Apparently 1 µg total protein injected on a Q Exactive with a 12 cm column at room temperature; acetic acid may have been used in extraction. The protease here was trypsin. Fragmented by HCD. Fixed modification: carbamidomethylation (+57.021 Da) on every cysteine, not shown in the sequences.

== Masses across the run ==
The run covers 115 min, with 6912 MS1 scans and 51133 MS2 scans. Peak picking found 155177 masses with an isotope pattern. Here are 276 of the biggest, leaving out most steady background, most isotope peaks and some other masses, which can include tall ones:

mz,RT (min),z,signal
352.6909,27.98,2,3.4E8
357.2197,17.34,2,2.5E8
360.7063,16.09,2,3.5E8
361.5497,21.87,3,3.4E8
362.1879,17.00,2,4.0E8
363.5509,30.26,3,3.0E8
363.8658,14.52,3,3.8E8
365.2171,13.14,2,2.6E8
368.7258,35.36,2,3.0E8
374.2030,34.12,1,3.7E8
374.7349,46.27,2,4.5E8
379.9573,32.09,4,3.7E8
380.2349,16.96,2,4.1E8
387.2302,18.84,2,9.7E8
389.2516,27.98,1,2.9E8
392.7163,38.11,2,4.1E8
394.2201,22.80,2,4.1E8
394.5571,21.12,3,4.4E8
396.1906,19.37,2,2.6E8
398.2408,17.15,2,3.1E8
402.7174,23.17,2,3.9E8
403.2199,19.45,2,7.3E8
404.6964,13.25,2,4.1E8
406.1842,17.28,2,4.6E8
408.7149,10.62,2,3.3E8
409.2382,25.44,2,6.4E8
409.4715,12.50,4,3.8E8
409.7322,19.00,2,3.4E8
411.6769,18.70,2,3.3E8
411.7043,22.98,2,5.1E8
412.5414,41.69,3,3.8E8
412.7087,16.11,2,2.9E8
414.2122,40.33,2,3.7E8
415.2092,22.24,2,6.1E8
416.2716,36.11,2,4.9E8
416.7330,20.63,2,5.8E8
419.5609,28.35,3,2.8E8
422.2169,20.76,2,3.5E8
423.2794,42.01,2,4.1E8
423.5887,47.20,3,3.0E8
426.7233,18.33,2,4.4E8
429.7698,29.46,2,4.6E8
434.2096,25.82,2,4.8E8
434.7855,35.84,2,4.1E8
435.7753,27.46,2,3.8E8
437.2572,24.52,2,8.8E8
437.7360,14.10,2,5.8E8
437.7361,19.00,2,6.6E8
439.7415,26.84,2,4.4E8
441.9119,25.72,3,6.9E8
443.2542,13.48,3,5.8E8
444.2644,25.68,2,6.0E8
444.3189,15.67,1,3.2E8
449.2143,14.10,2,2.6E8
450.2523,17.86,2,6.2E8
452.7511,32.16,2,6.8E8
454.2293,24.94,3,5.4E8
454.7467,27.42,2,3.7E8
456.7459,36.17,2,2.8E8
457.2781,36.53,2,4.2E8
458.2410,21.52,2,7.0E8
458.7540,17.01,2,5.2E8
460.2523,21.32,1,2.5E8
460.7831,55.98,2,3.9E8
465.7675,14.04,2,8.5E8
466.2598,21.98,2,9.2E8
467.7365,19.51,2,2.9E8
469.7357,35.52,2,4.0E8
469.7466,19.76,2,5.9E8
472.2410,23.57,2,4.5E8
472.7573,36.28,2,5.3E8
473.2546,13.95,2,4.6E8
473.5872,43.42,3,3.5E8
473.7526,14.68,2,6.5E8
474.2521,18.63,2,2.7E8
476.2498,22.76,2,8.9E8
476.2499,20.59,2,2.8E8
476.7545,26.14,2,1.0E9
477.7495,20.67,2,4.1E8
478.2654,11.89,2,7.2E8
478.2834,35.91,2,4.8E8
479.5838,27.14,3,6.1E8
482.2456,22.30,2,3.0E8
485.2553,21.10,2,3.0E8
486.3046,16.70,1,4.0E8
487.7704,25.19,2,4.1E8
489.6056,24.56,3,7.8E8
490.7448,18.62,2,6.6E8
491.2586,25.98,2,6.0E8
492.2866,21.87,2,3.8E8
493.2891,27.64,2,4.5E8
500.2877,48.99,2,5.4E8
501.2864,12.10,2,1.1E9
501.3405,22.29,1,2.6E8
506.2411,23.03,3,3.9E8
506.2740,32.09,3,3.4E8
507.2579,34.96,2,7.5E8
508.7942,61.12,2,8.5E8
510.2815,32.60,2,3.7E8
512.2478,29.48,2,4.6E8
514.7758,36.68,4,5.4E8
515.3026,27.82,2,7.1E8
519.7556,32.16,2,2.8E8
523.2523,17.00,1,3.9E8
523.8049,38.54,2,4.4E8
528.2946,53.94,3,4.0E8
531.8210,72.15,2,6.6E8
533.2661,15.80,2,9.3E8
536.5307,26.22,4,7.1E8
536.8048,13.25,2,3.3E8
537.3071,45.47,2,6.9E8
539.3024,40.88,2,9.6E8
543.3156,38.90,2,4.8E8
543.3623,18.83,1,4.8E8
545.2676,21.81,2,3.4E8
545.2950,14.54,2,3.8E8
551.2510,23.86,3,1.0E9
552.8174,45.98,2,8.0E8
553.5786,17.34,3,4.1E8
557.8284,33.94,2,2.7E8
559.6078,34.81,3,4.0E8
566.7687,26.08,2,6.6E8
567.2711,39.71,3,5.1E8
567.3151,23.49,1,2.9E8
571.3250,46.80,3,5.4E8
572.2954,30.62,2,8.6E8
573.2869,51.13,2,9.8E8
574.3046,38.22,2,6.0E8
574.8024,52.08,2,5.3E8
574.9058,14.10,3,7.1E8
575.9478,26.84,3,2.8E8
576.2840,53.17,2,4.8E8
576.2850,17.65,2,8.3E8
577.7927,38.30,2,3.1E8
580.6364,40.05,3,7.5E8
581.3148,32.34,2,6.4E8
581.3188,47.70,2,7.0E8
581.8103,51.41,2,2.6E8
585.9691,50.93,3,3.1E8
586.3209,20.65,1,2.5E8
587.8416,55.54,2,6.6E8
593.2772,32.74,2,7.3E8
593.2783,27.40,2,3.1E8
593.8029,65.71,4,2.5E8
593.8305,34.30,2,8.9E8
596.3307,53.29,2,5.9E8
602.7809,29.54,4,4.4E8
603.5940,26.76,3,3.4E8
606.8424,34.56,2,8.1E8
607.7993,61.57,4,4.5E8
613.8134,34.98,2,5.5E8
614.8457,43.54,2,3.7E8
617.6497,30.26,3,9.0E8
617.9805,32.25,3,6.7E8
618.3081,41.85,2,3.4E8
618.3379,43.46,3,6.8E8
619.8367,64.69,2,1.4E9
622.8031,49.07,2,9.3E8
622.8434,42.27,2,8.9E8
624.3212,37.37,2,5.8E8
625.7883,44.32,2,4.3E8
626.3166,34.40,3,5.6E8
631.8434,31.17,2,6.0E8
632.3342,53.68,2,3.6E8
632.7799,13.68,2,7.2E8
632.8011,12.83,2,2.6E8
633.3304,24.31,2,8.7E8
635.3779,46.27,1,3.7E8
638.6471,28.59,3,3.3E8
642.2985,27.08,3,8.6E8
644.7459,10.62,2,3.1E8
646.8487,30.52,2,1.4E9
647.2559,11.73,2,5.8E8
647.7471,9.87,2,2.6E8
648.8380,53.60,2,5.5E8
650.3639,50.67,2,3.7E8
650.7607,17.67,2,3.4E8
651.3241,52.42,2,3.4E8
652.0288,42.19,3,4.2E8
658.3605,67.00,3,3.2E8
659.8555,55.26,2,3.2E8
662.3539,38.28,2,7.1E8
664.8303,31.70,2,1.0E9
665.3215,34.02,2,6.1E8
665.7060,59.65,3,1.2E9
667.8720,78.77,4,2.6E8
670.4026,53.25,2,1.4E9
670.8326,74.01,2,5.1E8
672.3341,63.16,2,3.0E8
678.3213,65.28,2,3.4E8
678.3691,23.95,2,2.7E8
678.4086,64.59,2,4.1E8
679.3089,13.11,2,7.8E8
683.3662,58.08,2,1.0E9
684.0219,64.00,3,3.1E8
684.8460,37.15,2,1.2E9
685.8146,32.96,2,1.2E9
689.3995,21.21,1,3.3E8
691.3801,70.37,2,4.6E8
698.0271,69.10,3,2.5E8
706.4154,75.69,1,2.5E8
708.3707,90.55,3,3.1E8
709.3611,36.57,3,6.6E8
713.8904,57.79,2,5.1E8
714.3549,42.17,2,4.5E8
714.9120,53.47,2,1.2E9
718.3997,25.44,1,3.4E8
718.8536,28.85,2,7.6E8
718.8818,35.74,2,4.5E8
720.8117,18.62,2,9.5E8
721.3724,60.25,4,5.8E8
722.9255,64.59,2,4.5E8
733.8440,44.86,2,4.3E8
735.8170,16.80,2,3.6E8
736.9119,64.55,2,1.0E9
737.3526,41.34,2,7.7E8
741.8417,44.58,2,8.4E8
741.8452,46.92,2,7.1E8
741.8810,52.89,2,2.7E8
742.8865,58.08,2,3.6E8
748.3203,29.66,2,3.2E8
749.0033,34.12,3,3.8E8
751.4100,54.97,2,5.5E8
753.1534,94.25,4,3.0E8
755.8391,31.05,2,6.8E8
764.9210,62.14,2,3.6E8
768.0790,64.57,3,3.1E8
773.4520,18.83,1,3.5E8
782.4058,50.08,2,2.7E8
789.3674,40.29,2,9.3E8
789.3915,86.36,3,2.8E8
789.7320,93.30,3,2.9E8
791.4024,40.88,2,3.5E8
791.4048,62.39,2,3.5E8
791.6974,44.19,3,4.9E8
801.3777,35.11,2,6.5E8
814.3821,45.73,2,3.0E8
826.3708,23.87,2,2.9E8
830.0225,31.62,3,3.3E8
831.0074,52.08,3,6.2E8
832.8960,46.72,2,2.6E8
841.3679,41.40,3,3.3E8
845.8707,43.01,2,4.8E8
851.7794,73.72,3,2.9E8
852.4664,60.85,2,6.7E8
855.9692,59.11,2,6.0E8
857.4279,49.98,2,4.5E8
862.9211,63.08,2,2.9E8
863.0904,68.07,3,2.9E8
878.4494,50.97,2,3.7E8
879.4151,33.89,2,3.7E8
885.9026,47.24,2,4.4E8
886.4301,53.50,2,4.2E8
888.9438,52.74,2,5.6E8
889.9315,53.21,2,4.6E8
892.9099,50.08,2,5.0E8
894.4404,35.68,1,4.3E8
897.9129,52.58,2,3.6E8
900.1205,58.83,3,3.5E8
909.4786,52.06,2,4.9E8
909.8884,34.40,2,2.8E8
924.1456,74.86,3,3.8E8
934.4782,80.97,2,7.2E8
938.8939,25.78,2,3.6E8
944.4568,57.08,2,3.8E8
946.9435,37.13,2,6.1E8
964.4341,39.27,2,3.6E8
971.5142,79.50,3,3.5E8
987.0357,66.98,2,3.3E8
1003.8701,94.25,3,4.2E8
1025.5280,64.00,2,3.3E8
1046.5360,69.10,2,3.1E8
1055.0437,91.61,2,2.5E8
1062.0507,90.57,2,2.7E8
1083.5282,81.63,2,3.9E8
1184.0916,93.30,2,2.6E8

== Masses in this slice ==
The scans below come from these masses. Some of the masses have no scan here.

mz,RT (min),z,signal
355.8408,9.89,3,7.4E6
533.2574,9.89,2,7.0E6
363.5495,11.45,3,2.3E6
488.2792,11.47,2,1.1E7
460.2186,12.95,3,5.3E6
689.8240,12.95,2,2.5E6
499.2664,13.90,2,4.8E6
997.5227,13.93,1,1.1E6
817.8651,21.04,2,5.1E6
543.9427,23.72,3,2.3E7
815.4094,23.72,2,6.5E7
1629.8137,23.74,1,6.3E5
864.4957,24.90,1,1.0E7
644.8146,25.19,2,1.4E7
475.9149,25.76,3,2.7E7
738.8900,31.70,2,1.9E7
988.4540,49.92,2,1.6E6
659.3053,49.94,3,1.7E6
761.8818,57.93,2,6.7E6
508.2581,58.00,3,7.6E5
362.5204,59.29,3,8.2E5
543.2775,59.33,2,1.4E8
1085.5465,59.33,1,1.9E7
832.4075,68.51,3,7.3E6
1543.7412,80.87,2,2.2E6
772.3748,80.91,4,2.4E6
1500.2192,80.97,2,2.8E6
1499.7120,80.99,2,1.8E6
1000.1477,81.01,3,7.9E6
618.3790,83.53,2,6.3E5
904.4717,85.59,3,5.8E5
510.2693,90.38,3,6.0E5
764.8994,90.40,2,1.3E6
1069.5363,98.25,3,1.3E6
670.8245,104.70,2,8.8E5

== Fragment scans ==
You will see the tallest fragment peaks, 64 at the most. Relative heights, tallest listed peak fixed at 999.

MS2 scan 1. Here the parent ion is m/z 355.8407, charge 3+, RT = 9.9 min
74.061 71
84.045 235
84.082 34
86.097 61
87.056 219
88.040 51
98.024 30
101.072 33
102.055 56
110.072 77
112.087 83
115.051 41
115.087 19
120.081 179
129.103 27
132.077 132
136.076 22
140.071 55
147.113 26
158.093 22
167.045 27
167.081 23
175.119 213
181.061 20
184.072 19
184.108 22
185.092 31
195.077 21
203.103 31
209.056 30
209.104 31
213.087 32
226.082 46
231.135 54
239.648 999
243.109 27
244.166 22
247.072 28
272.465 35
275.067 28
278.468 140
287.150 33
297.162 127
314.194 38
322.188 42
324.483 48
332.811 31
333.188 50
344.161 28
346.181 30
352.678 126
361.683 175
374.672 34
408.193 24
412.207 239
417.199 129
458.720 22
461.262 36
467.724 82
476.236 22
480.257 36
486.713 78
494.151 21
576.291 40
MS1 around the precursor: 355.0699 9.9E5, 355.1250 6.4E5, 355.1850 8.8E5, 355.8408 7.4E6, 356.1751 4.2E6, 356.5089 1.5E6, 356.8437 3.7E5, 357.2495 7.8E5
Peak assignments: y1 +R = 175.119, y3^2 +FR = 239.648, y4^2 +D = 297.162, y5^2 +E = 361.683, y6^2 +T = 412.207, y7^2 +Q = 476.236, b2 +NQ = 243.109, y1-NH3 = 158.093, y2-NH3 = 314.194, y3-NH3 = 461.262, y3-NH3^2 = 231.135, y4-NH3 = 576.291, y5-H2O^2 = 352.678, y7-NH3^2 = 467.724, b2-NH3 = 226.082, a1 = 87.056, T immonium = 74.061, E-H2O immonium = 84.045, D immonium = 88.040, Q immonium = 101.072, E immonium = 102.055, R-NH3 immonium = 112.087, F immonium = 120.081
Putative peptide: NQTEDFRR [99%]

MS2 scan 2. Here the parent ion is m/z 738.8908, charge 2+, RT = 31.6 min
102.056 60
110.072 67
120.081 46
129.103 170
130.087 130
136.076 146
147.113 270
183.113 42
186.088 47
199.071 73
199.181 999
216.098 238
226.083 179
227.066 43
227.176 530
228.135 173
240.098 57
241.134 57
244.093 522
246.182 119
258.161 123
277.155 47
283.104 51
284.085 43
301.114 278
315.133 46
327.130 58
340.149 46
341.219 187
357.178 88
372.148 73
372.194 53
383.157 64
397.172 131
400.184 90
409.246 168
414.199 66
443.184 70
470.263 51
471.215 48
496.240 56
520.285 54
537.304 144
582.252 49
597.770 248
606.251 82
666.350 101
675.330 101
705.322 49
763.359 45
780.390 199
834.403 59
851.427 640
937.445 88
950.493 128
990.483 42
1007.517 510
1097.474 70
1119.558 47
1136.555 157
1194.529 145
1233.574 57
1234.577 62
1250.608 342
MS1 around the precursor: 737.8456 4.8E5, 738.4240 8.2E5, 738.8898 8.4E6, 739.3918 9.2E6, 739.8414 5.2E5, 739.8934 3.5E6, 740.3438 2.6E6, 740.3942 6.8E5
Peak assignments: y1 +K = 147.113, y2 +V = 246.182, y3 +Y = 409.246, y4 +Q = 537.304, y5 +E = 666.350, y6 +N = 780.390, y7 +A = 851.427, y8 +V = 950.493, y9 +G = 1007.517, y10 +E = 1136.555, y11 +N = 1250.608, b2 +IL = 227.176, b3 +N = 341.219, b4 +E = 470.263, y1-H2O = 129.103, y1-NH3 = 130.087, y6-NH3 = 763.359, y7-NH3 = 834.403, y9-NH3 = 990.483, y11-NH3 = 1233.574, a2 = 199.181, internal-AN = 186.088, internal-NE-CO = 216.098, internal-NE-H2O = 226.083, internal-LN = 228.135, internal-NE = 244.093, internal-NEG-H2O = 283.104, internal-NEG = 301.114, internal-ANE = 315.133, internal-LNE = 357.178, internal-NEGV = 400.184, internal-LNEG = 414.199, E immonium = 102.056, Y immonium = 136.076, y11-NH3 M+1 = 1234.577
Putative peptide: ILNEGVANEQYVK [99%]

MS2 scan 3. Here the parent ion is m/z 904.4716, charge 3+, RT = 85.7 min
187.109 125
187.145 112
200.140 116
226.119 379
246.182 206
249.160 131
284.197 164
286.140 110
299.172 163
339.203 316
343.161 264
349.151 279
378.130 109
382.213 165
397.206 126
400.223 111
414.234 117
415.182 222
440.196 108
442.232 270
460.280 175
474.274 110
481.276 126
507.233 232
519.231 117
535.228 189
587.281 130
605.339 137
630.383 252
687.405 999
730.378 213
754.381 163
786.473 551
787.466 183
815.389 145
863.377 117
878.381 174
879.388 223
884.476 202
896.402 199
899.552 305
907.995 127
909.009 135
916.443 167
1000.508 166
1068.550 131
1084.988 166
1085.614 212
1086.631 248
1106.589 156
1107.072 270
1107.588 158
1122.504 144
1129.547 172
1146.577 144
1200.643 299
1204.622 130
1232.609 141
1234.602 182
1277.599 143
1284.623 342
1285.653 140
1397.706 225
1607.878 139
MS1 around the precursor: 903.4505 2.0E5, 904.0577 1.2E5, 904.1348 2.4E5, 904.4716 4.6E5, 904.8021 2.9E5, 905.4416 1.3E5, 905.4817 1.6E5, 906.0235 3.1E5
Peak assignments: y2 +VK = 246.182, y4 +DV = 460.280, y6 +GL = 630.383, y7 +G = 687.405, y8 +V = 786.473, y9 +L = 899.552, y11 +GE = 1085.614, y12 +D = 1200.643, y17^2 = 907.995, b3 +FSN = 349.151, b4 +W = 535.228, b7 +PTY = 896.402, b10 +PQL = 1234.602, y14-NH3^2 = 730.378, b7-H2O = 878.381, a4 = 507.233, internal-LDG = 286.140, internal-PQL = 339.203, internal-GGLD = 343.161, internal-LDGE = 415.182, internal-PTYPQ = 587.281, b7-H2O M+1 = 879.388
Putative peptide: FSNWPTYPQLYLDGELVGGLDVVK isolated at M+1 [99%]

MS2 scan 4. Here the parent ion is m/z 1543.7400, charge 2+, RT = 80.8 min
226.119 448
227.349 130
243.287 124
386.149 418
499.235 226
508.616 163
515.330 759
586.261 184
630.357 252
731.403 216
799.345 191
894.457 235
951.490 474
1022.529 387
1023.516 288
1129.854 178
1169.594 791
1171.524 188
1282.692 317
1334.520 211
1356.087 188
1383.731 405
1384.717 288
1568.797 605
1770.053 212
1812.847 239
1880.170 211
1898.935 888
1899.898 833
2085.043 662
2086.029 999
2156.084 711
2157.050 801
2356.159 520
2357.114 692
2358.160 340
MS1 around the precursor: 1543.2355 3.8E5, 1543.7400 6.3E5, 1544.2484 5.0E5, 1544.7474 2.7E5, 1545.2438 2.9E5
Peak assignments: y4 = 515.330, y5 +D = 630.357, y6 +T = 731.403, y7 +Y = 894.457, y8 +G = 951.490, y9 +A = 1022.529, y10 +F = 1169.594, y11 +L = 1282.692, y12 +T = 1383.731, y14 +GQ = 1568.797, y17 +SQD = 1898.935, y21 = 2356.159, b8-H2O = 799.345, internal-PQ = 226.119, internal-PQC = 386.149, internal-PQCI = 499.235, internal-PQCIS = 586.261
Putative peptide: GSSPQCISLAWSQDGQTLFAGYTDNIIR isolated at M+1 [75%]; else GSSPQCISLAWSQ(deam)DGQTLFAGYTDNIIR [15%]
The 1 Da shift has two readings: isotope or deamidation.

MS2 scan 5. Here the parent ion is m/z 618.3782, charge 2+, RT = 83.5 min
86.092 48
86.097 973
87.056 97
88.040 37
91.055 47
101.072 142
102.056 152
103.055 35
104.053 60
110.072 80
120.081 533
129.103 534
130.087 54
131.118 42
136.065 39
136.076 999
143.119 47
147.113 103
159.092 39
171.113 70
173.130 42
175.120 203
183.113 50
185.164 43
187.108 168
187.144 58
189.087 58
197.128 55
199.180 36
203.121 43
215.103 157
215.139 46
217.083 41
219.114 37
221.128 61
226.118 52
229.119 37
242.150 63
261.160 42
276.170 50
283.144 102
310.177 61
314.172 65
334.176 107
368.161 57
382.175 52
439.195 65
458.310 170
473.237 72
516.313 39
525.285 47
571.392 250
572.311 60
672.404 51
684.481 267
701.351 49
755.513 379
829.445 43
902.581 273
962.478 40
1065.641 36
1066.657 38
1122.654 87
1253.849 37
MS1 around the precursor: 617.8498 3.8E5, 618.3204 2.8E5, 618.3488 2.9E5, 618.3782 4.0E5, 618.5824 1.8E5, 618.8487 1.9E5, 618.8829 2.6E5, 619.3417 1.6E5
Peak assignments: y1 +R = 175.120, y4 +GLL = 458.310, y5 +I = 571.392, y6 +L = 684.481, y7 +A = 755.513, y8 +F = 902.581, y9 +Y = 1065.641, y10 +G = 1122.654, b2 +LG = 171.113, b3 +Y = 334.176, a2 = 143.119, internal-FA = 219.114, internal-GYF = 368.161, internal-YFA = 382.175, internal-GYFA = 439.195, L/I immonium = 86.097, F immonium = 120.081, Y immonium = 136.076
Putative peptide: LGYFALIGLLR [99%]

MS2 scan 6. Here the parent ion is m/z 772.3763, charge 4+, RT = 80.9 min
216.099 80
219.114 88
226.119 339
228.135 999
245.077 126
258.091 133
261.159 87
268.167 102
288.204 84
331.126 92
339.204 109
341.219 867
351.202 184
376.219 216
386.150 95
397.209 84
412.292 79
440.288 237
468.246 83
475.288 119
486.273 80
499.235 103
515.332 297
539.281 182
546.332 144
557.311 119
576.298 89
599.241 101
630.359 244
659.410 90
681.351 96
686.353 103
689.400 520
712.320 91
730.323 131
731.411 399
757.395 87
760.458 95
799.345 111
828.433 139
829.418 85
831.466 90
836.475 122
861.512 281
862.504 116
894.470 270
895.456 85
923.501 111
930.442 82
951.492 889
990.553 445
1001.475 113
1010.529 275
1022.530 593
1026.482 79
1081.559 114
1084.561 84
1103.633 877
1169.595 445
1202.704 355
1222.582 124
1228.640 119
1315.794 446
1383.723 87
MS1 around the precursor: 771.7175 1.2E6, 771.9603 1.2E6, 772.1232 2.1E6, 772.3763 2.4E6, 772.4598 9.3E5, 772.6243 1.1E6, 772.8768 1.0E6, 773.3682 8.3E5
Peak assignments: y2 +IR = 288.204, y4 +NI = 515.332, y5 +D = 630.359, y6 +T = 731.411, y7 +Y = 894.470, y8 +G = 951.492, y9 +A = 1022.530, y10 +F = 1169.595, y12 +TL = 1383.723, b7 = 730.323, b9 +SL = 930.442, b10 +A = 1001.475, y10-H2O^2 = 576.298, b8-H2O = 799.345, internal-SQD = 331.126, internal-NII = 341.219, internal-PQC = 386.150, internal-PQCI = 499.235
Putative peptide: GSSPQCISLAWSQDGQTLFAGYTDNIIR isolated at M+1 [90%]

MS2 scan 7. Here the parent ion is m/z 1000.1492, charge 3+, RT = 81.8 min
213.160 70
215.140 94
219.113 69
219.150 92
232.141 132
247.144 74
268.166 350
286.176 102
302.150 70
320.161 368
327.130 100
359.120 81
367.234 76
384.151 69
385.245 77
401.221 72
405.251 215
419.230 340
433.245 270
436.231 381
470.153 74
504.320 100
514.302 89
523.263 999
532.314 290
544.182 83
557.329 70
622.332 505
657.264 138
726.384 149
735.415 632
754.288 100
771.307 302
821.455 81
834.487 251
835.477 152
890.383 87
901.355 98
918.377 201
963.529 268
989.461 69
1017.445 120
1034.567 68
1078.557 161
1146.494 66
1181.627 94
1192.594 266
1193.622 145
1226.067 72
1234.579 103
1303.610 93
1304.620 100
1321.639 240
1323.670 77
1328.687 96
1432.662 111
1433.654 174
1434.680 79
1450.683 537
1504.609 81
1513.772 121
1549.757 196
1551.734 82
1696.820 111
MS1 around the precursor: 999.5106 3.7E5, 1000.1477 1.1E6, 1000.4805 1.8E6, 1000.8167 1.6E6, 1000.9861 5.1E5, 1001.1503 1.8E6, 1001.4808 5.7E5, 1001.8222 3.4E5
Peak assignments: y2 +GR = 232.141, y4 +GF = 436.231, y5 +S = 523.263, y6 +V = 622.332, y7 +L = 735.415, y8 +V = 834.487, y9 +E = 963.529, y10 +D = 1078.557, y11 +N = 1192.594, y12 +E = 1321.639, y13 +E = 1450.683, y14 +V = 1549.757, y15 +F = 1696.820, b2 +IT = 215.140, b3 +A = 286.176, b4 +F = 433.245, b5 +V = 532.314, y12-NH3 = 1304.620, y13-NH3 = 1433.654, b3-H2O = 268.166, b5-H2O = 514.302, b7-NH3 = 726.384, b13-NH3 = 1432.662, a4 = 405.251, a5 = 504.320, internal-VL = 213.160, internal-AF = 219.113, internal-FV-CO = 219.150, internal-FV = 247.144, internal-TAF-H2O = 302.150, internal-TAF = 320.161, internal-PND = 327.130, internal-END = 359.120, internal-PNDG = 384.151, internal-TAFV = 419.230, internal-PNDGC = 544.182, internal-PNDGCL = 657.264
Putative peptide: ITAFVPNDGCLNFVEENDEVLVSGFGR [99%]

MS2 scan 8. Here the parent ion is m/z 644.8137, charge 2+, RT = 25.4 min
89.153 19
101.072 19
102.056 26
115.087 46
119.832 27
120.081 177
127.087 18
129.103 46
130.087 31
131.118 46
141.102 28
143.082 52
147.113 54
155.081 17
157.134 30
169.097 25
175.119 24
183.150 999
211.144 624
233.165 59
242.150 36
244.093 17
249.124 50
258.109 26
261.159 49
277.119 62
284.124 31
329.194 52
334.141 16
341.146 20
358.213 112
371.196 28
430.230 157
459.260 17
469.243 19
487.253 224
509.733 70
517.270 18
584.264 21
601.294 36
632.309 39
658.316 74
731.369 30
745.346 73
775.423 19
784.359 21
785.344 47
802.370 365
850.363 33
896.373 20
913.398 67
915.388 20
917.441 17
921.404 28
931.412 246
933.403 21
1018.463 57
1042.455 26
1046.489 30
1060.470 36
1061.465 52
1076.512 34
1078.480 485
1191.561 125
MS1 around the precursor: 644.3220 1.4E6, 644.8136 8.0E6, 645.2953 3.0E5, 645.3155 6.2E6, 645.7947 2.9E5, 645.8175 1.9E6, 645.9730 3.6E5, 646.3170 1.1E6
Peak assignments: y1 +K = 147.113, y4 +PGE = 430.230, y6 +NG = 601.294, y7 +G = 658.316, y8 +S = 745.346, y10 +EG = 931.412, y11 +F = 1078.480, y12 +L = 1191.561, b2 +PL = 211.144, b3 +F = 358.213, b4 +E = 487.253, b8 = 802.370, y1-H2O = 129.103, y1-NH3 = 130.087, y6-NH3 = 584.264, y10-H2O = 913.398, y11-H2O = 1060.470, b4-H2O = 469.243, b8-H2O = 784.359, b8-NH3 = 785.344, a2 = 183.150, a4 = 459.260, internal-GP-CO = 127.087, internal-GP = 155.081, internal-LF-CO = 233.165, internal-FE-CO = 249.124, internal-LF = 261.159, internal-FE = 277.119, internal-PGE = 284.124, internal-FEG = 334.141, internal-GPGE = 341.146, E immonium = 102.056, F immonium = 120.081
Putative peptide: PLFEGSGNGPGEK [99%]

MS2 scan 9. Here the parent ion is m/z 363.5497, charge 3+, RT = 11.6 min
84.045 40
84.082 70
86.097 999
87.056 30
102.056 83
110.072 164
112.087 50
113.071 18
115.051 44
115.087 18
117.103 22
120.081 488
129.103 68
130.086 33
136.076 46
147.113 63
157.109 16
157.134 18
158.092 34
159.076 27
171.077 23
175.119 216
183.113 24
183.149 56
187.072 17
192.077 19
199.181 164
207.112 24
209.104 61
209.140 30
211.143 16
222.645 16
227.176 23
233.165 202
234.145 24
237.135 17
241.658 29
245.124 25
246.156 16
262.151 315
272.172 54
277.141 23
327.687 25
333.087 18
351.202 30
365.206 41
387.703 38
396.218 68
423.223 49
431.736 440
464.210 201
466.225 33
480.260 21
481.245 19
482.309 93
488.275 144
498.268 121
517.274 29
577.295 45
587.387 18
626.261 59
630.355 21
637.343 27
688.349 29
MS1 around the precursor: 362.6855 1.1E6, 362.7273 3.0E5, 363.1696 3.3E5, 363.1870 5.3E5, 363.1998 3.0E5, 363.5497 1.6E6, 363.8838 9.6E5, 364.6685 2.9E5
Peak assignments: y1 +R = 175.119, y4 +PPE = 498.268, y5^2 +R = 327.687, y6^2 +H = 396.218, y7^2 +A = 431.736, y8^2 +I = 488.275, b2 +LI = 227.176, y1-H2O = 157.109, y1-NH3 = 158.092, y4-H2O = 480.260, y4-NH3 = 481.245, y5-NH3 = 637.343, y6-NH3^2 = 387.703, y7-NH3^2 = 423.223, a2 = 199.181, internal-AH = 209.104, internal-AHR = 365.206, E-H2O immonium = 84.045, L/I immonium = 86.097, E immonium = 102.056, H immonium = 110.072, R-NH3 immonium = 112.087
Putative peptide: LIAHRPPER [99%]

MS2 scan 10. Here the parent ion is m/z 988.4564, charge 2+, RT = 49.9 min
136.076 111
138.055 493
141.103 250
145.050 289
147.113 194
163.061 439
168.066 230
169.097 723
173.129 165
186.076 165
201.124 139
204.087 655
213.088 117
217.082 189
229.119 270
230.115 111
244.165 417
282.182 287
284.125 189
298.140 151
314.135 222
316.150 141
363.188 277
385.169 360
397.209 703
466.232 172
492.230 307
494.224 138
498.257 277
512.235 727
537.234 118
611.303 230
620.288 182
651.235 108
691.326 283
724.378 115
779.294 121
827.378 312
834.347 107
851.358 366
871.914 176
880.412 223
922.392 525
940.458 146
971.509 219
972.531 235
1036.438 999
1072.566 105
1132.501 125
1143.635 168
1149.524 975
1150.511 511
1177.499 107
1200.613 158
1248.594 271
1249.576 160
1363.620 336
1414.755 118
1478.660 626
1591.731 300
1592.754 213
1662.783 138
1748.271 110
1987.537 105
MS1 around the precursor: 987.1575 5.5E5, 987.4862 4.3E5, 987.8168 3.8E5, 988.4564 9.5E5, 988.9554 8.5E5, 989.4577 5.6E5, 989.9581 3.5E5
Peak assignments: y1 +K = 147.113, y3 +SE = 363.188, y4 +E = 492.230, y5 +Q = 620.288, y6 +A = 691.326, y7 +C = 851.358, y8 +A = 922.392, y9 +N = 1036.438, y10 +L = 1149.524, y11 +V = 1248.594, y12 +D = 1363.620, y13 +D = 1478.660, y14 +L = 1591.731, y15 +A = 1662.783, y16^2 +P = 880.412, b2 +TD = 217.082, b3 +P = 314.135, b4 +A = 385.169, b5 +L = 498.257, b8 +DDV = 827.378, b9 +L = 940.458, y10-NH3 = 1132.501, internal-PA-CO = 141.103, internal-PA = 169.097, internal-LD-CO = 201.124, internal-DP = 213.088, internal-LD = 229.119, internal-PAL = 282.182, internal-DPA = 284.125, internal-DPAL = 397.209, internal-PALDD = 512.235, internal-PALDDV = 611.303
Putative peptide: TDPALDDVLNACAQESEK [99%]

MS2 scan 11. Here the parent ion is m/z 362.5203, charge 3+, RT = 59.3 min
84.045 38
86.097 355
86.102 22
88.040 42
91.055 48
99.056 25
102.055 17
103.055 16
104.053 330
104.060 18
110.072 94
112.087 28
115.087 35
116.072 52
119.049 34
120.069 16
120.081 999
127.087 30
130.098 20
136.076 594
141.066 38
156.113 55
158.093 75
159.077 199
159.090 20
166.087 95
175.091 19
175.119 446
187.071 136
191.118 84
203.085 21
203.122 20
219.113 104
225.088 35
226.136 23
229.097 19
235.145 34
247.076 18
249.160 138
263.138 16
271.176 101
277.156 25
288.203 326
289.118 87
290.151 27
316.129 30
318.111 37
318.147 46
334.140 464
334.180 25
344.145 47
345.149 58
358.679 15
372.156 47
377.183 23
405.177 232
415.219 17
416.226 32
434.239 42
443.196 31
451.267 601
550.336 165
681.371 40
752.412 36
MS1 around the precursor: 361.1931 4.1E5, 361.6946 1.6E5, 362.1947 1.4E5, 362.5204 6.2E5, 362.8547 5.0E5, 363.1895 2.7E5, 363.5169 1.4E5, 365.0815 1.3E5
Peak assignments: y1 +R = 175.119, y2 +L = 288.203, y3 +Y = 451.267, y3^2 = 226.136, y4 +V = 550.336, y5 +M = 681.371, y6 +A = 752.412, b2 +DA = 187.071, b3 +F = 334.140, b4 +A = 405.177, y1-NH3 = 158.093, y2-NH3 = 271.176, y3-NH3 = 434.239, b3-H2O = 316.129, a1 = 88.040, a2 = 159.077, a4 = 377.183, internal-AM-CO = 175.091, internal-AF-CO = 191.118, internal-AM = 203.085, internal-AF = 219.113, internal-VY-CO = 235.145, internal-YL-CO = 249.160, internal-VY = 263.138, internal-YL = 277.156, internal-AFA = 290.151, L/I immonium = 86.097, M immonium = 104.053, R-NH3 immonium = 112.087, F immonium = 120.081, Y immonium = 136.076
Putative peptide: DAFAMVYLR [99%]

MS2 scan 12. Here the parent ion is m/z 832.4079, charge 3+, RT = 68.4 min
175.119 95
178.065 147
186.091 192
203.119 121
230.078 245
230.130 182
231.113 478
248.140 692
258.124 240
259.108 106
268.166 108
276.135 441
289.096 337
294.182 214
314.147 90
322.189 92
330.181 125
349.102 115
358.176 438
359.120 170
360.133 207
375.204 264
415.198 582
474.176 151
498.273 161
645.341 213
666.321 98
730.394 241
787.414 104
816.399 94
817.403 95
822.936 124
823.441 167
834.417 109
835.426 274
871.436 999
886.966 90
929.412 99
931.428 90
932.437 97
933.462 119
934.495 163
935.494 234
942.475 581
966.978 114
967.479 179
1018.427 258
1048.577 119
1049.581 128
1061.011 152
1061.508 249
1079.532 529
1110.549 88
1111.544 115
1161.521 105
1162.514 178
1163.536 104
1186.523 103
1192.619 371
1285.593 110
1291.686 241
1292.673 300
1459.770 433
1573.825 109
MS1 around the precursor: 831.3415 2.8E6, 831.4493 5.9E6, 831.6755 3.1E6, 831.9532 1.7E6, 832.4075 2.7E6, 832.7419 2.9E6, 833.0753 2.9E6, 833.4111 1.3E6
Peak assignments: y2 +FK = 294.182, y4 +GF = 498.273, y5 +F = 645.341, y7 +PE = 871.436, y8 +A = 942.475, y9 +H = 1079.532, y10 +L = 1192.619, y11 +V = 1291.686, y13 +PA = 1459.770, y13^2 = 730.394, y14 +N = 1573.825, y14^2 = 787.414, y15^2 +A = 822.936, y16^2 +Q = 886.966, y17^2 +C = 966.978, y19^2 +GM = 1061.011, y20^2 +V = 1110.549, b2 +QF = 276.135, b3 +V = 375.204, b2-H2O = 258.124, b2-NH3 = 259.108, b3-NH3 = 358.176, b4-NH3 = 415.198, b9-H2O = 1018.427, b11-H2O = 1186.523, b12-H2O = 1285.593, a2 = 248.140, internal-PAV = 268.166, internal-CQ = 289.096, internal-QAN = 314.147, internal-LHA = 322.189, internal-GMC = 349.102, internal-CQA = 360.133, internal-CQAN = 474.176, y15^2 M+1 = 823.441, y17^2 M+1 = 967.479, y19^2 M+1 = 1061.508
Putative peptide: QFVGMCQANPAVLHAPEFGFFK [99%]
Another precursor seems to contribute: DNEFMTADNYETEDVEEFHR, charge 3, m/z 831.01; its peaks: y1 = 175.119, b2 = 230.078, b3 = 359.120, y6 = 816.399, y7 = 931.428, y9 = 1161.521

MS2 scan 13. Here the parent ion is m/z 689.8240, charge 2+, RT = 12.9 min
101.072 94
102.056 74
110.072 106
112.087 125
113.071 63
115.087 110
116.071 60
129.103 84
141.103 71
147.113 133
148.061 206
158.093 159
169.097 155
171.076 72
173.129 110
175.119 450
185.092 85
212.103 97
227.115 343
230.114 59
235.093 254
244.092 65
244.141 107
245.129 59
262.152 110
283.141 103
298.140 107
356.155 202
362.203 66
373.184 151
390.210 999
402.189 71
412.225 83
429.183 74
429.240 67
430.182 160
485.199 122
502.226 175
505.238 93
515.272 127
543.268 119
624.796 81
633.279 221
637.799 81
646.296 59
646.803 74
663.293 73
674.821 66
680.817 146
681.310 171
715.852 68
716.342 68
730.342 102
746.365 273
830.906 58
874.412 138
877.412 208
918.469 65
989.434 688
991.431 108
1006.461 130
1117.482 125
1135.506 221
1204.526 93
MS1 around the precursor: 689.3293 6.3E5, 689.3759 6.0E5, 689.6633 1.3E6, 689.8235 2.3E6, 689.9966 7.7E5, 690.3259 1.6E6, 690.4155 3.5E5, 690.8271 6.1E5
Peak assignments: y1 +R = 175.119, y2 +S = 262.152, y3 +Q = 390.210, y4 +D = 505.238, y7 +MLQ = 877.412, y8 +E = 1006.461, y9 +E = 1135.506, b2 +SR = 244.141, b3 +E = 373.184, b4 +E = 502.226, b7 +MLQ = 874.412, b8 +D = 989.434, b9 +Q = 1117.482, b10 +S = 1204.526, y1-NH3 = 158.093, y2-NH3 = 245.129, y10-NH3^2 = 637.799, b2-NH3 = 227.115, b3-NH3 = 356.155, b4-NH3 = 485.199, parent-H2O^2 = 680.817, parent-NH3^2 = 681.310, internal-QD = 244.092, Q immonium = 101.072, E immonium = 102.056, R-NH3 immonium = 112.087
Putative peptide: SREEMLQDQSR [99%]

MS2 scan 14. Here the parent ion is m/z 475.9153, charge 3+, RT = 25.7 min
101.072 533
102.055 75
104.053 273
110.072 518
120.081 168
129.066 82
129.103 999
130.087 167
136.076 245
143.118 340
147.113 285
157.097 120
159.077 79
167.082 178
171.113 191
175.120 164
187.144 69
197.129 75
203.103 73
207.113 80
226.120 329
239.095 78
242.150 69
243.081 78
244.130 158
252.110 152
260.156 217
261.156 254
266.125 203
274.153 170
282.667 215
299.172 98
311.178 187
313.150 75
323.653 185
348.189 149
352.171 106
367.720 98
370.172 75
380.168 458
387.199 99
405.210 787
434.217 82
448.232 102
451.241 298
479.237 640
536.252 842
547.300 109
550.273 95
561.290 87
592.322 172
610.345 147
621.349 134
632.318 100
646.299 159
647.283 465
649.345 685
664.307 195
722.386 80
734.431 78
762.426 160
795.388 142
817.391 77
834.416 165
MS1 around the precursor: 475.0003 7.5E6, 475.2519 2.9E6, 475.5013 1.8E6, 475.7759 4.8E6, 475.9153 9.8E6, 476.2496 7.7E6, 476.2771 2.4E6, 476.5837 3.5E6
Peak assignments: y1 +K = 147.113, y2 +N = 261.156, y3 +S = 348.189, y4 +G = 405.210, y5 +M = 536.252, y6 +Q = 664.307, y8 +GL = 834.416, b2 +AG = 129.066, b3 +H = 266.125, b4 +N = 380.168, b5 +V = 479.237, b6 +I = 592.322, b7 +G = 649.345, b8 +L = 762.426, y1-H2O = 129.103, y1-NH3 = 130.087, y2-NH3 = 244.130, y4-H2O = 387.199, y6-H2O = 646.299, y6-NH3 = 647.283, y6-H2O^2 = 323.653, y8-NH3 = 817.391, b7-NH3 = 632.318, a2 = 101.072, a4 = 352.171, a5 = 451.241, a7 = 621.349, a8 = 734.431, internal-IG-CO = 143.118, internal-IG = 171.113, internal-LQ = 242.150, internal-HN = 252.110, internal-GLQ = 299.172, M immonium = 104.053, H immonium = 110.072
Putative peptide: AGHNVIGLQMGSNK [99%]

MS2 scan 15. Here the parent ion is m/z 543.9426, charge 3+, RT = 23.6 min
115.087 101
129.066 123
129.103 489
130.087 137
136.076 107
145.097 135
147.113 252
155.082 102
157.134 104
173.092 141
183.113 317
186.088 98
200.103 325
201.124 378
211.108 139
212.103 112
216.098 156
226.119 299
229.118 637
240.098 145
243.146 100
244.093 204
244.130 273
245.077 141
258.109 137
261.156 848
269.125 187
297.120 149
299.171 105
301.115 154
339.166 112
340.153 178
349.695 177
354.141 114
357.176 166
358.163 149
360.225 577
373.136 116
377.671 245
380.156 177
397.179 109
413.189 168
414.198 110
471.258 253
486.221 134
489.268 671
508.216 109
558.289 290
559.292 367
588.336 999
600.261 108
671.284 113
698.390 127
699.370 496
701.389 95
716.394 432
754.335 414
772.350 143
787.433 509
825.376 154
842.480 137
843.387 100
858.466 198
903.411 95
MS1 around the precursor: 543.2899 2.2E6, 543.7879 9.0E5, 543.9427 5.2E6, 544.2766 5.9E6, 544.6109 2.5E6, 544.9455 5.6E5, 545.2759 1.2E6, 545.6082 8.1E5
Peak assignments: y1 +K = 147.113, y2 +N = 261.156, y3 +V = 360.225, y4 +E = 489.268, y5 +V = 588.336, y6 +Q = 716.394, y7 +A = 787.433, y8 +A = 858.466, b2 +LD = 229.118, b3 +E = 358.163, b4 +Q = 486.221, b6 +GG = 600.261, b8 +AT = 772.350, b9 +A = 843.387, y1-H2O = 129.103, y1-NH3 = 130.087, y2-H2O = 243.146, y2-NH3 = 244.130, y4-H2O = 471.258, y6-H2O = 698.390, y6-NH3 = 699.370, y6-H2O^2 = 349.695, b2-H2O = 211.108, b3-H2O = 340.153, b8-H2O = 754.335, b9-H2O = 825.376, a2 = 201.124, internal-GA = 129.066, internal-AT-CO = 145.097, internal-AT-H2O = 155.082, internal-AT = 173.092, internal-QG = 186.088, internal-AQ = 200.103, internal-EQ-H2O = 240.098, internal-DE = 245.077, internal-EQ = 258.109, internal-AQV = 299.171, internal-QVE-H2O = 339.166, internal-QVE = 357.176, internal-DEQ = 373.136
Putative peptide: LDEQGGATAAQVEVNK [99%]

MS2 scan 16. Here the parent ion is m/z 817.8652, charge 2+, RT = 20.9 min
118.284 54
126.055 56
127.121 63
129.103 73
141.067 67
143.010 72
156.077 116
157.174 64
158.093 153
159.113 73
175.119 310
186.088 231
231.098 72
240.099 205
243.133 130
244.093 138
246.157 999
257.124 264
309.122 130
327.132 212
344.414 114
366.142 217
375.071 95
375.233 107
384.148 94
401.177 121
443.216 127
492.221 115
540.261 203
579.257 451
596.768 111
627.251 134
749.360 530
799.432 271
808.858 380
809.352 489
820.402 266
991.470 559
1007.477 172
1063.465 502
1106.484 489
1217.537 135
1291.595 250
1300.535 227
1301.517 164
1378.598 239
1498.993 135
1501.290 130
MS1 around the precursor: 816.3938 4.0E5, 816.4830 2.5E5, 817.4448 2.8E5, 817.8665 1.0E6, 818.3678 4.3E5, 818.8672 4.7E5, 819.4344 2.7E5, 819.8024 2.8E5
Peak assignments: y1 +R = 175.119, y2 +A = 246.157, y4 +MD = 492.221, y5 +S = 579.257, y7 +GL = 749.360, y8 +A = 820.402, y10 +GN = 991.470, y11 +D = 1106.484, y13 +GQ = 1291.595, y14 +S = 1378.598, b2 +QG = 186.088, b3 +A = 257.124, b5 +SG = 401.177, y12-NH3 = 1217.537, b3-NH3 = 240.099, b4-NH3 = 327.132, b5-NH3 = 384.148, a2 = 158.093, parent-H2O^2 = 808.858, parent-NH3^2 = 809.352, internal-QD = 244.093
Putative peptide: QGASGQDGNAGLSMDAR [99%]

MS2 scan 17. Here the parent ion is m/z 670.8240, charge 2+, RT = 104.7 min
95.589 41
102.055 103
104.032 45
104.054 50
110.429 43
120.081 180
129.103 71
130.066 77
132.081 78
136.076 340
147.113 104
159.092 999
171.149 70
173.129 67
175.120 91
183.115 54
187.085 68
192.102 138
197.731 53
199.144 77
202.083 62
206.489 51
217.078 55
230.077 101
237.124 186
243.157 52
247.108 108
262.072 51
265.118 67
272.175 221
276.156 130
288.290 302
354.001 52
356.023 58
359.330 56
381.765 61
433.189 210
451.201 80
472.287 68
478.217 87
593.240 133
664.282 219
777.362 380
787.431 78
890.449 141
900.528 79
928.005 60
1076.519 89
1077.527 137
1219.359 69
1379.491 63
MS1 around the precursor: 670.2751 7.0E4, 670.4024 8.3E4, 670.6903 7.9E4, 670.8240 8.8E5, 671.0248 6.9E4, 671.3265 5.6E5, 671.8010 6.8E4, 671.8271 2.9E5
Peak assignments: y1 +K = 147.113, y2 +E = 276.156, y4 +SD = 478.217, y5 +D = 593.240, y6 +A = 664.282, y7 +L = 777.362, y8 +I = 890.449, y9 +W = 1076.519, b2 +YT = 265.118, b3 +W = 451.201, y1-H2O = 129.103, b2-H2O = 247.108, b3-H2O = 433.189, a2 = 237.124, E immonium = 102.055, Y immonium = 136.076, W immonium = 159.092
Putative peptide: YTWILADSDEK [99%]

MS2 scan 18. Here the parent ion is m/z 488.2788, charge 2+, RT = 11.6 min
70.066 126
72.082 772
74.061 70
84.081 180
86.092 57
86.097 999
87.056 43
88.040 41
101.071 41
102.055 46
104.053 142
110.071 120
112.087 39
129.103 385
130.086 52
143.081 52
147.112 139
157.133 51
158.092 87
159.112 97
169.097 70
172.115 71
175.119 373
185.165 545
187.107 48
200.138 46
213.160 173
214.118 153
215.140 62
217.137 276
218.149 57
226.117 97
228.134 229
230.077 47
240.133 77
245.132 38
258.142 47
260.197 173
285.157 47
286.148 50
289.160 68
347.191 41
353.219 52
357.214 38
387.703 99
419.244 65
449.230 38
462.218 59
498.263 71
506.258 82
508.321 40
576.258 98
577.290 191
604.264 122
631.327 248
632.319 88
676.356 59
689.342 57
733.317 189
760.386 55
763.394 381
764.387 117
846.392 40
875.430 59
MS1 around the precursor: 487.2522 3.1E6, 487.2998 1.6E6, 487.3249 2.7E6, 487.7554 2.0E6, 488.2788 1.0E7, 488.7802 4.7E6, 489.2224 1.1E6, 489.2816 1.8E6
Peak assignments: y1 +K = 147.112, y5 = 449.230, y6 +G = 506.258, y7 +A = 577.290, y8 +V = 676.356, y9 +S = 763.394, b2 +IV = 213.160, y1-H2O = 129.103, y1-NH3 = 130.086, a2 = 185.165, internal-VAG = 228.134, internal-SVA-H2O = 240.133, internal-SVA = 258.142, internal-VSVA = 357.214, V immonium = 72.082, T immonium = 74.061, K-NH3 immonium = 84.081, L/I immonium = 86.097
Putative peptide: IVSVAGGGTSK [99%]
Another precursor seems to contribute: VNALNDEAK, charge 2, m/z 487.25; its peaks: b2 = 214.118, y2 = 218.149, b3 = 285.157, y3 = 347.191, y4 = 462.218, y5 = 576.258, y6 = 689.342

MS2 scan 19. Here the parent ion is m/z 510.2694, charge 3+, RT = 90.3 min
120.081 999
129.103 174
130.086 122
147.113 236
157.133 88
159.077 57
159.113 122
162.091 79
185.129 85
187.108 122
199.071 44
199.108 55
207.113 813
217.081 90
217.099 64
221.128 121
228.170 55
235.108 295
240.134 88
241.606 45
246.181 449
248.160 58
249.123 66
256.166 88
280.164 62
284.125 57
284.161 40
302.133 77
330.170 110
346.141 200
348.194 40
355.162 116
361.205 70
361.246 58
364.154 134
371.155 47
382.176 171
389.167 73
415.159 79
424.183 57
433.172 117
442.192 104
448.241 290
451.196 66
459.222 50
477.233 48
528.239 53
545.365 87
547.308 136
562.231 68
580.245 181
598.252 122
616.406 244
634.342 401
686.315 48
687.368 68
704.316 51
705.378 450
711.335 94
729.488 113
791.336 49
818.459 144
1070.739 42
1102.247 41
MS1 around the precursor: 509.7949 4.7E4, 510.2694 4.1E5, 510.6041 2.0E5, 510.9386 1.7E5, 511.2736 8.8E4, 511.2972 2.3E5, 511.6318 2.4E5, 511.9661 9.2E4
Peak assignments: y1 +K = 147.113, y2 +V = 246.181, y3 +D = 361.205, y4 +S = 448.241, y5 +V = 547.308, y6 +S = 634.342, y7 +A = 705.378, y8 +I = 818.459, b2 +SF = 235.108, b3 +F = 382.176, b5 +SE = 598.252, b6 +I = 711.335, y1-H2O = 129.103, y1-NH3 = 130.086, y2-H2O = 228.170, y7-H2O = 687.368, b2-H2O = 217.099, b4-H2O = 451.196, b5-H2O = 580.245, a2 = 207.113, internal-IA-CO = 157.133, internal-AS = 159.077, internal-SV-CO = 159.113, internal-IA = 185.129, internal-SV = 187.108, internal-SE-H2O = 199.071, internal-SE = 217.081, internal-VSD-H2O = 284.125, internal-VSD = 302.133, internal-SVSD = 389.167, internal-FSEI = 477.233, F immonium = 120.081
Putative peptide: SFFSEIIASVSDVK [99%]

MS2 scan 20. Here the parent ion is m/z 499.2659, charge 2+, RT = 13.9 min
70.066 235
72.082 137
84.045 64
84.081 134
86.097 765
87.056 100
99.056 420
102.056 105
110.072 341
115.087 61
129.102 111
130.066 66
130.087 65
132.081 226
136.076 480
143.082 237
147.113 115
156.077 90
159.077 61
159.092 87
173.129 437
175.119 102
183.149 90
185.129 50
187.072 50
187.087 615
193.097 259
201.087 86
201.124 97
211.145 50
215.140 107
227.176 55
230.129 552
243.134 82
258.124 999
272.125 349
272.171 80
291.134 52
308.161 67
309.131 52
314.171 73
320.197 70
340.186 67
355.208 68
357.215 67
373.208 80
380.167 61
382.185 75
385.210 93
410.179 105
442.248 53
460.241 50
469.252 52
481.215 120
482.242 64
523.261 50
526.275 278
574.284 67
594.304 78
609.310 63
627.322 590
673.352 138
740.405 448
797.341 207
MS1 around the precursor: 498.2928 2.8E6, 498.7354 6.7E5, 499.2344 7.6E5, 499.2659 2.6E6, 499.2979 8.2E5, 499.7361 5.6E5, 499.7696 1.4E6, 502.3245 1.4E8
Peak assignments: y1 +K = 147.113, y3 +HA = 355.208, y5 +GG = 469.252, y6 +G = 526.275, y7 +T = 627.322, y8 +I = 740.405, b2 +AW = 258.124, y1-H2O = 129.102, y1-NH3 = 130.087, y2-NH3 = 201.124, y7-H2O = 609.310, a2 = 230.129, internal-TG = 159.077, internal-IT = 215.140, internal-GGGH = 309.131, K-NH3 immonium = 84.081, L/I immonium = 86.097, H immonium = 110.072, W immonium = 159.092
Putative peptide: AWITGGGHAK [99%]

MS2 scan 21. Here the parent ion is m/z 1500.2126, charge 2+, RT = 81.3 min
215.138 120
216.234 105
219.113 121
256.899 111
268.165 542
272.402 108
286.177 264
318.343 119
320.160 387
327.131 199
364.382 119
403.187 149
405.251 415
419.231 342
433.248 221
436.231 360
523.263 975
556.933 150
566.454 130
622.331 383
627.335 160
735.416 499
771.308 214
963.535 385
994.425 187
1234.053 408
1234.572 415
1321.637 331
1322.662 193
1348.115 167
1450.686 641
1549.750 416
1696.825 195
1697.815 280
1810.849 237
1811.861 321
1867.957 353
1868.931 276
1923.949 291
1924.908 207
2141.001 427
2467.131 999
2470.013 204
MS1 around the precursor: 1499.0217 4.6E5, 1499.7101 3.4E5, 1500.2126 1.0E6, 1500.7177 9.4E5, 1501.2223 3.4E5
Peak assignments: y4 = 436.231, y5 +S = 523.263, y6 +V = 622.331, y7 +L = 735.416, y9 +EV = 963.535, y12 +END = 1321.637, y13 +E = 1450.686, y14 +V = 1549.750, y15 +F = 1696.825, y16 +N = 1810.849, y17 +L = 1923.949, y19 +GC = 2141.001, y22 +PND = 2467.131, y22^2 = 1234.053, b2 +IT = 215.138, b3 +A = 286.177, b4 +F = 433.248, y24-H2O^2 = 1348.115, b3-H2O = 268.165, a4 = 405.251, internal-AF = 219.113, internal-TAF = 320.160, internal-PND = 327.131, internal-TAFV = 419.231, y15 M+1 = 1697.815, y16 M+1 = 1811.861
Putative peptide: ITAFVPNDGCLNFVEENDEVLVSGFGR isolated at M+1 [70%]; else ITAFVPN(deam)DGCLNFVEENDEVLVSGFGR [5%]
The 1 Da shift has two readings: isotope or deamidation.

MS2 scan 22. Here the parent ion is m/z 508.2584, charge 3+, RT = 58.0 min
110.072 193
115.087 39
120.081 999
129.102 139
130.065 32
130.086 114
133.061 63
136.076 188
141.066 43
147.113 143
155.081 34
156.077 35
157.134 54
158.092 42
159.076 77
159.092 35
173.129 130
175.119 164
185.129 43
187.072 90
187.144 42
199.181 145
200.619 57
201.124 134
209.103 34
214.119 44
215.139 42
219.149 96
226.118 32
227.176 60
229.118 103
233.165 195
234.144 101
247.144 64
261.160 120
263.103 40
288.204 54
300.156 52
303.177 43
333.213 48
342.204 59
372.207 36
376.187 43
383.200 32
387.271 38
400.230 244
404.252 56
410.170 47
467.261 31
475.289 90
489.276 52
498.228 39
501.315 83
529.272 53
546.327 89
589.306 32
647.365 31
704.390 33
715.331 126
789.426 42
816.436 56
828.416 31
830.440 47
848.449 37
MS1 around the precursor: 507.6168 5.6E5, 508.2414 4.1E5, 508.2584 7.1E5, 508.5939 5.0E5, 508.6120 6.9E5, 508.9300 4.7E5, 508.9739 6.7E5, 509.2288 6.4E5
Peak assignments: y1 +R = 175.119, y3 +AG = 303.177, y4 +P = 400.230, y4^2 = 200.619, y5 +E = 529.272, y7 +GE = 715.331, y8 +I = 828.416, b2 +VF = 247.144, y1-NH3 = 158.092, y4-NH3 = 383.200, a2 = 219.149, internal-PAG = 226.118, internal-IGE = 300.156, internal-FFD = 410.170, F immonium = 120.081
Putative peptide: VFFDVSIGEEPAGR [99%]
Another precursor seems to contribute: FLIDLASGGTAAAVSK, charge 3, m/z 507.62; its peaks: y1 = 147.113, y2 = 234.144, b2 = 261.160, y3 = 333.213, y4 = 404.252, y5 = 475.289, y6 = 546.327, y8 = 704.390, y10 = 848.449

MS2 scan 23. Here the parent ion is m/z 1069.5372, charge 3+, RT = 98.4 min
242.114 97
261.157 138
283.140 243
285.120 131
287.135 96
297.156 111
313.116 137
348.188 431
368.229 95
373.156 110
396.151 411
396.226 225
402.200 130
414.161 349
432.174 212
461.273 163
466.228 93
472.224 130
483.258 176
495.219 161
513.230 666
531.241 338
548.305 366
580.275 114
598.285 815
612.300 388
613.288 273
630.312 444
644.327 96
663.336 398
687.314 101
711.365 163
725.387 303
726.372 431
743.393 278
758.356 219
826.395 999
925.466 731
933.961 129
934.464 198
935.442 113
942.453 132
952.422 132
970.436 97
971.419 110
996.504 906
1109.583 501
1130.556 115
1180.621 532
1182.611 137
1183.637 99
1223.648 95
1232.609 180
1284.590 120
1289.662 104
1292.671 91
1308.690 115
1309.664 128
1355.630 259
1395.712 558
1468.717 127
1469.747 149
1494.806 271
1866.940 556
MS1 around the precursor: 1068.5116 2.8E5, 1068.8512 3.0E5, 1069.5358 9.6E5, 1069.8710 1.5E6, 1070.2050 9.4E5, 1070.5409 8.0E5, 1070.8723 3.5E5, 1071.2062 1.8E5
Peak assignments: y2 +NK = 261.157, y3 +S = 348.188, y4 +L = 461.273, y5 +S = 548.305, y6 +D = 663.336, y7 +Y = 826.395, y8 +V = 925.466, y9 +A = 996.504, y10 +L = 1109.583, y11 +A = 1180.621, y12 +Q = 1308.690, y13 +S = 1395.712, y14 +V = 1494.806, y18 = 1866.940, y18^2 = 933.961, y24^2 = 1232.609, b4 = 432.174, b5 +V = 531.241, b6 +V = 630.312, b7 +L = 743.393, b3-H2O = 313.116, b4-H2O = 414.161, b5-H2O = 513.230, b6-H2O = 612.300, b6-NH3 = 613.288, b7-H2O = 725.387, b7-NH3 = 726.372, internal-PGS = 242.114, internal-PAN = 283.140, internal-SQA = 287.135, internal-PGSM = 373.156, internal-LPAN = 396.226, internal-SNTV = 402.200, internal-PGSMV = 472.224, internal-PANLS = 483.258, internal-PANLSD = 598.285, y18^2 M+1 = 934.464
Putative peptide: ESNTVVLPANLSDPGSMVSQALAVYDSLSNK [99%]

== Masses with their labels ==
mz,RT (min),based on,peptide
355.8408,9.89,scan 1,NQTEDFRR
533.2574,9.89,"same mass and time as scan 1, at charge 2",NQTEDFRR
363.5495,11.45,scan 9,LIAHRPPER
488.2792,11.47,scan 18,IVSVAGGGTSK
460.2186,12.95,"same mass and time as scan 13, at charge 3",SREEMLQDQSR
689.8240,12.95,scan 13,SREEMLQDQSR
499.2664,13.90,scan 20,AWITGGGHAK
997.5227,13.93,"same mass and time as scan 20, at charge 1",AWITGGGHAK
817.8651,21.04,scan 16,QGASGQDGNAGLSMDAR
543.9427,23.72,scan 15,LDEQGGATAAQVEVNK
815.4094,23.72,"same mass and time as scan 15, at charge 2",LDEQGGATAAQVEVNK
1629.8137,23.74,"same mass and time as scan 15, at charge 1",LDEQGGATAAQVEVNK
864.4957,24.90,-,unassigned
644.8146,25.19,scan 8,PLFEGSGNGPGEK
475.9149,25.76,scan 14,AGHNVIGLQMGSNK
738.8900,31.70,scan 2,ILNEGVANEQYVK
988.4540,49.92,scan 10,TDPALDDVLNACAQESEK
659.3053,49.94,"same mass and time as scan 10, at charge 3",TDPALDDVLNACAQESEK
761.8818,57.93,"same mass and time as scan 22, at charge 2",VFFDVSIGEEPAGR
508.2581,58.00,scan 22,VFFDVSIGEEPAGR
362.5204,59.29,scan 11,DAFAMVYLR
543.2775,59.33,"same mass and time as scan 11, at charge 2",DAFAMVYLR
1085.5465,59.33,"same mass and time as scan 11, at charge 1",DAFAMVYLR
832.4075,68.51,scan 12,QFVGMCQANPAVLHAPEFGFFK
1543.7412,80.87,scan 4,GSSPQCISLAWSQDGQTLFAGYTDNIIR isolated at M+1 (uncertain)
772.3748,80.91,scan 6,GSSPQCISLAWSQDGQTLFAGYTDNIIR isolated at M+1
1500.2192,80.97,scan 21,ITAFVPNDGCLNFVEENDEVLVSGFGR isolated at M+1 (uncertain)
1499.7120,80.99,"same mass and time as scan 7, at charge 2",ITAFVPNDGCLNFVEENDEVLVSGFGR
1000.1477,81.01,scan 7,ITAFVPNDGCLNFVEENDEVLVSGFGR
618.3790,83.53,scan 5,LGYFALIGLLR
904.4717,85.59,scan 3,FSNWPTYPQLYLDGELVGGLDVVK isolated at M+1
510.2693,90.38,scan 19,SFFSEIIASVSDVK
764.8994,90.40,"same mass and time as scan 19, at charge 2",SFFSEIIASVSDVK
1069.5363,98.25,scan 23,ESNTVVLPANLSDPGSMVSQALAVYDSLSNK
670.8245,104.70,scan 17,YTWILADSDEK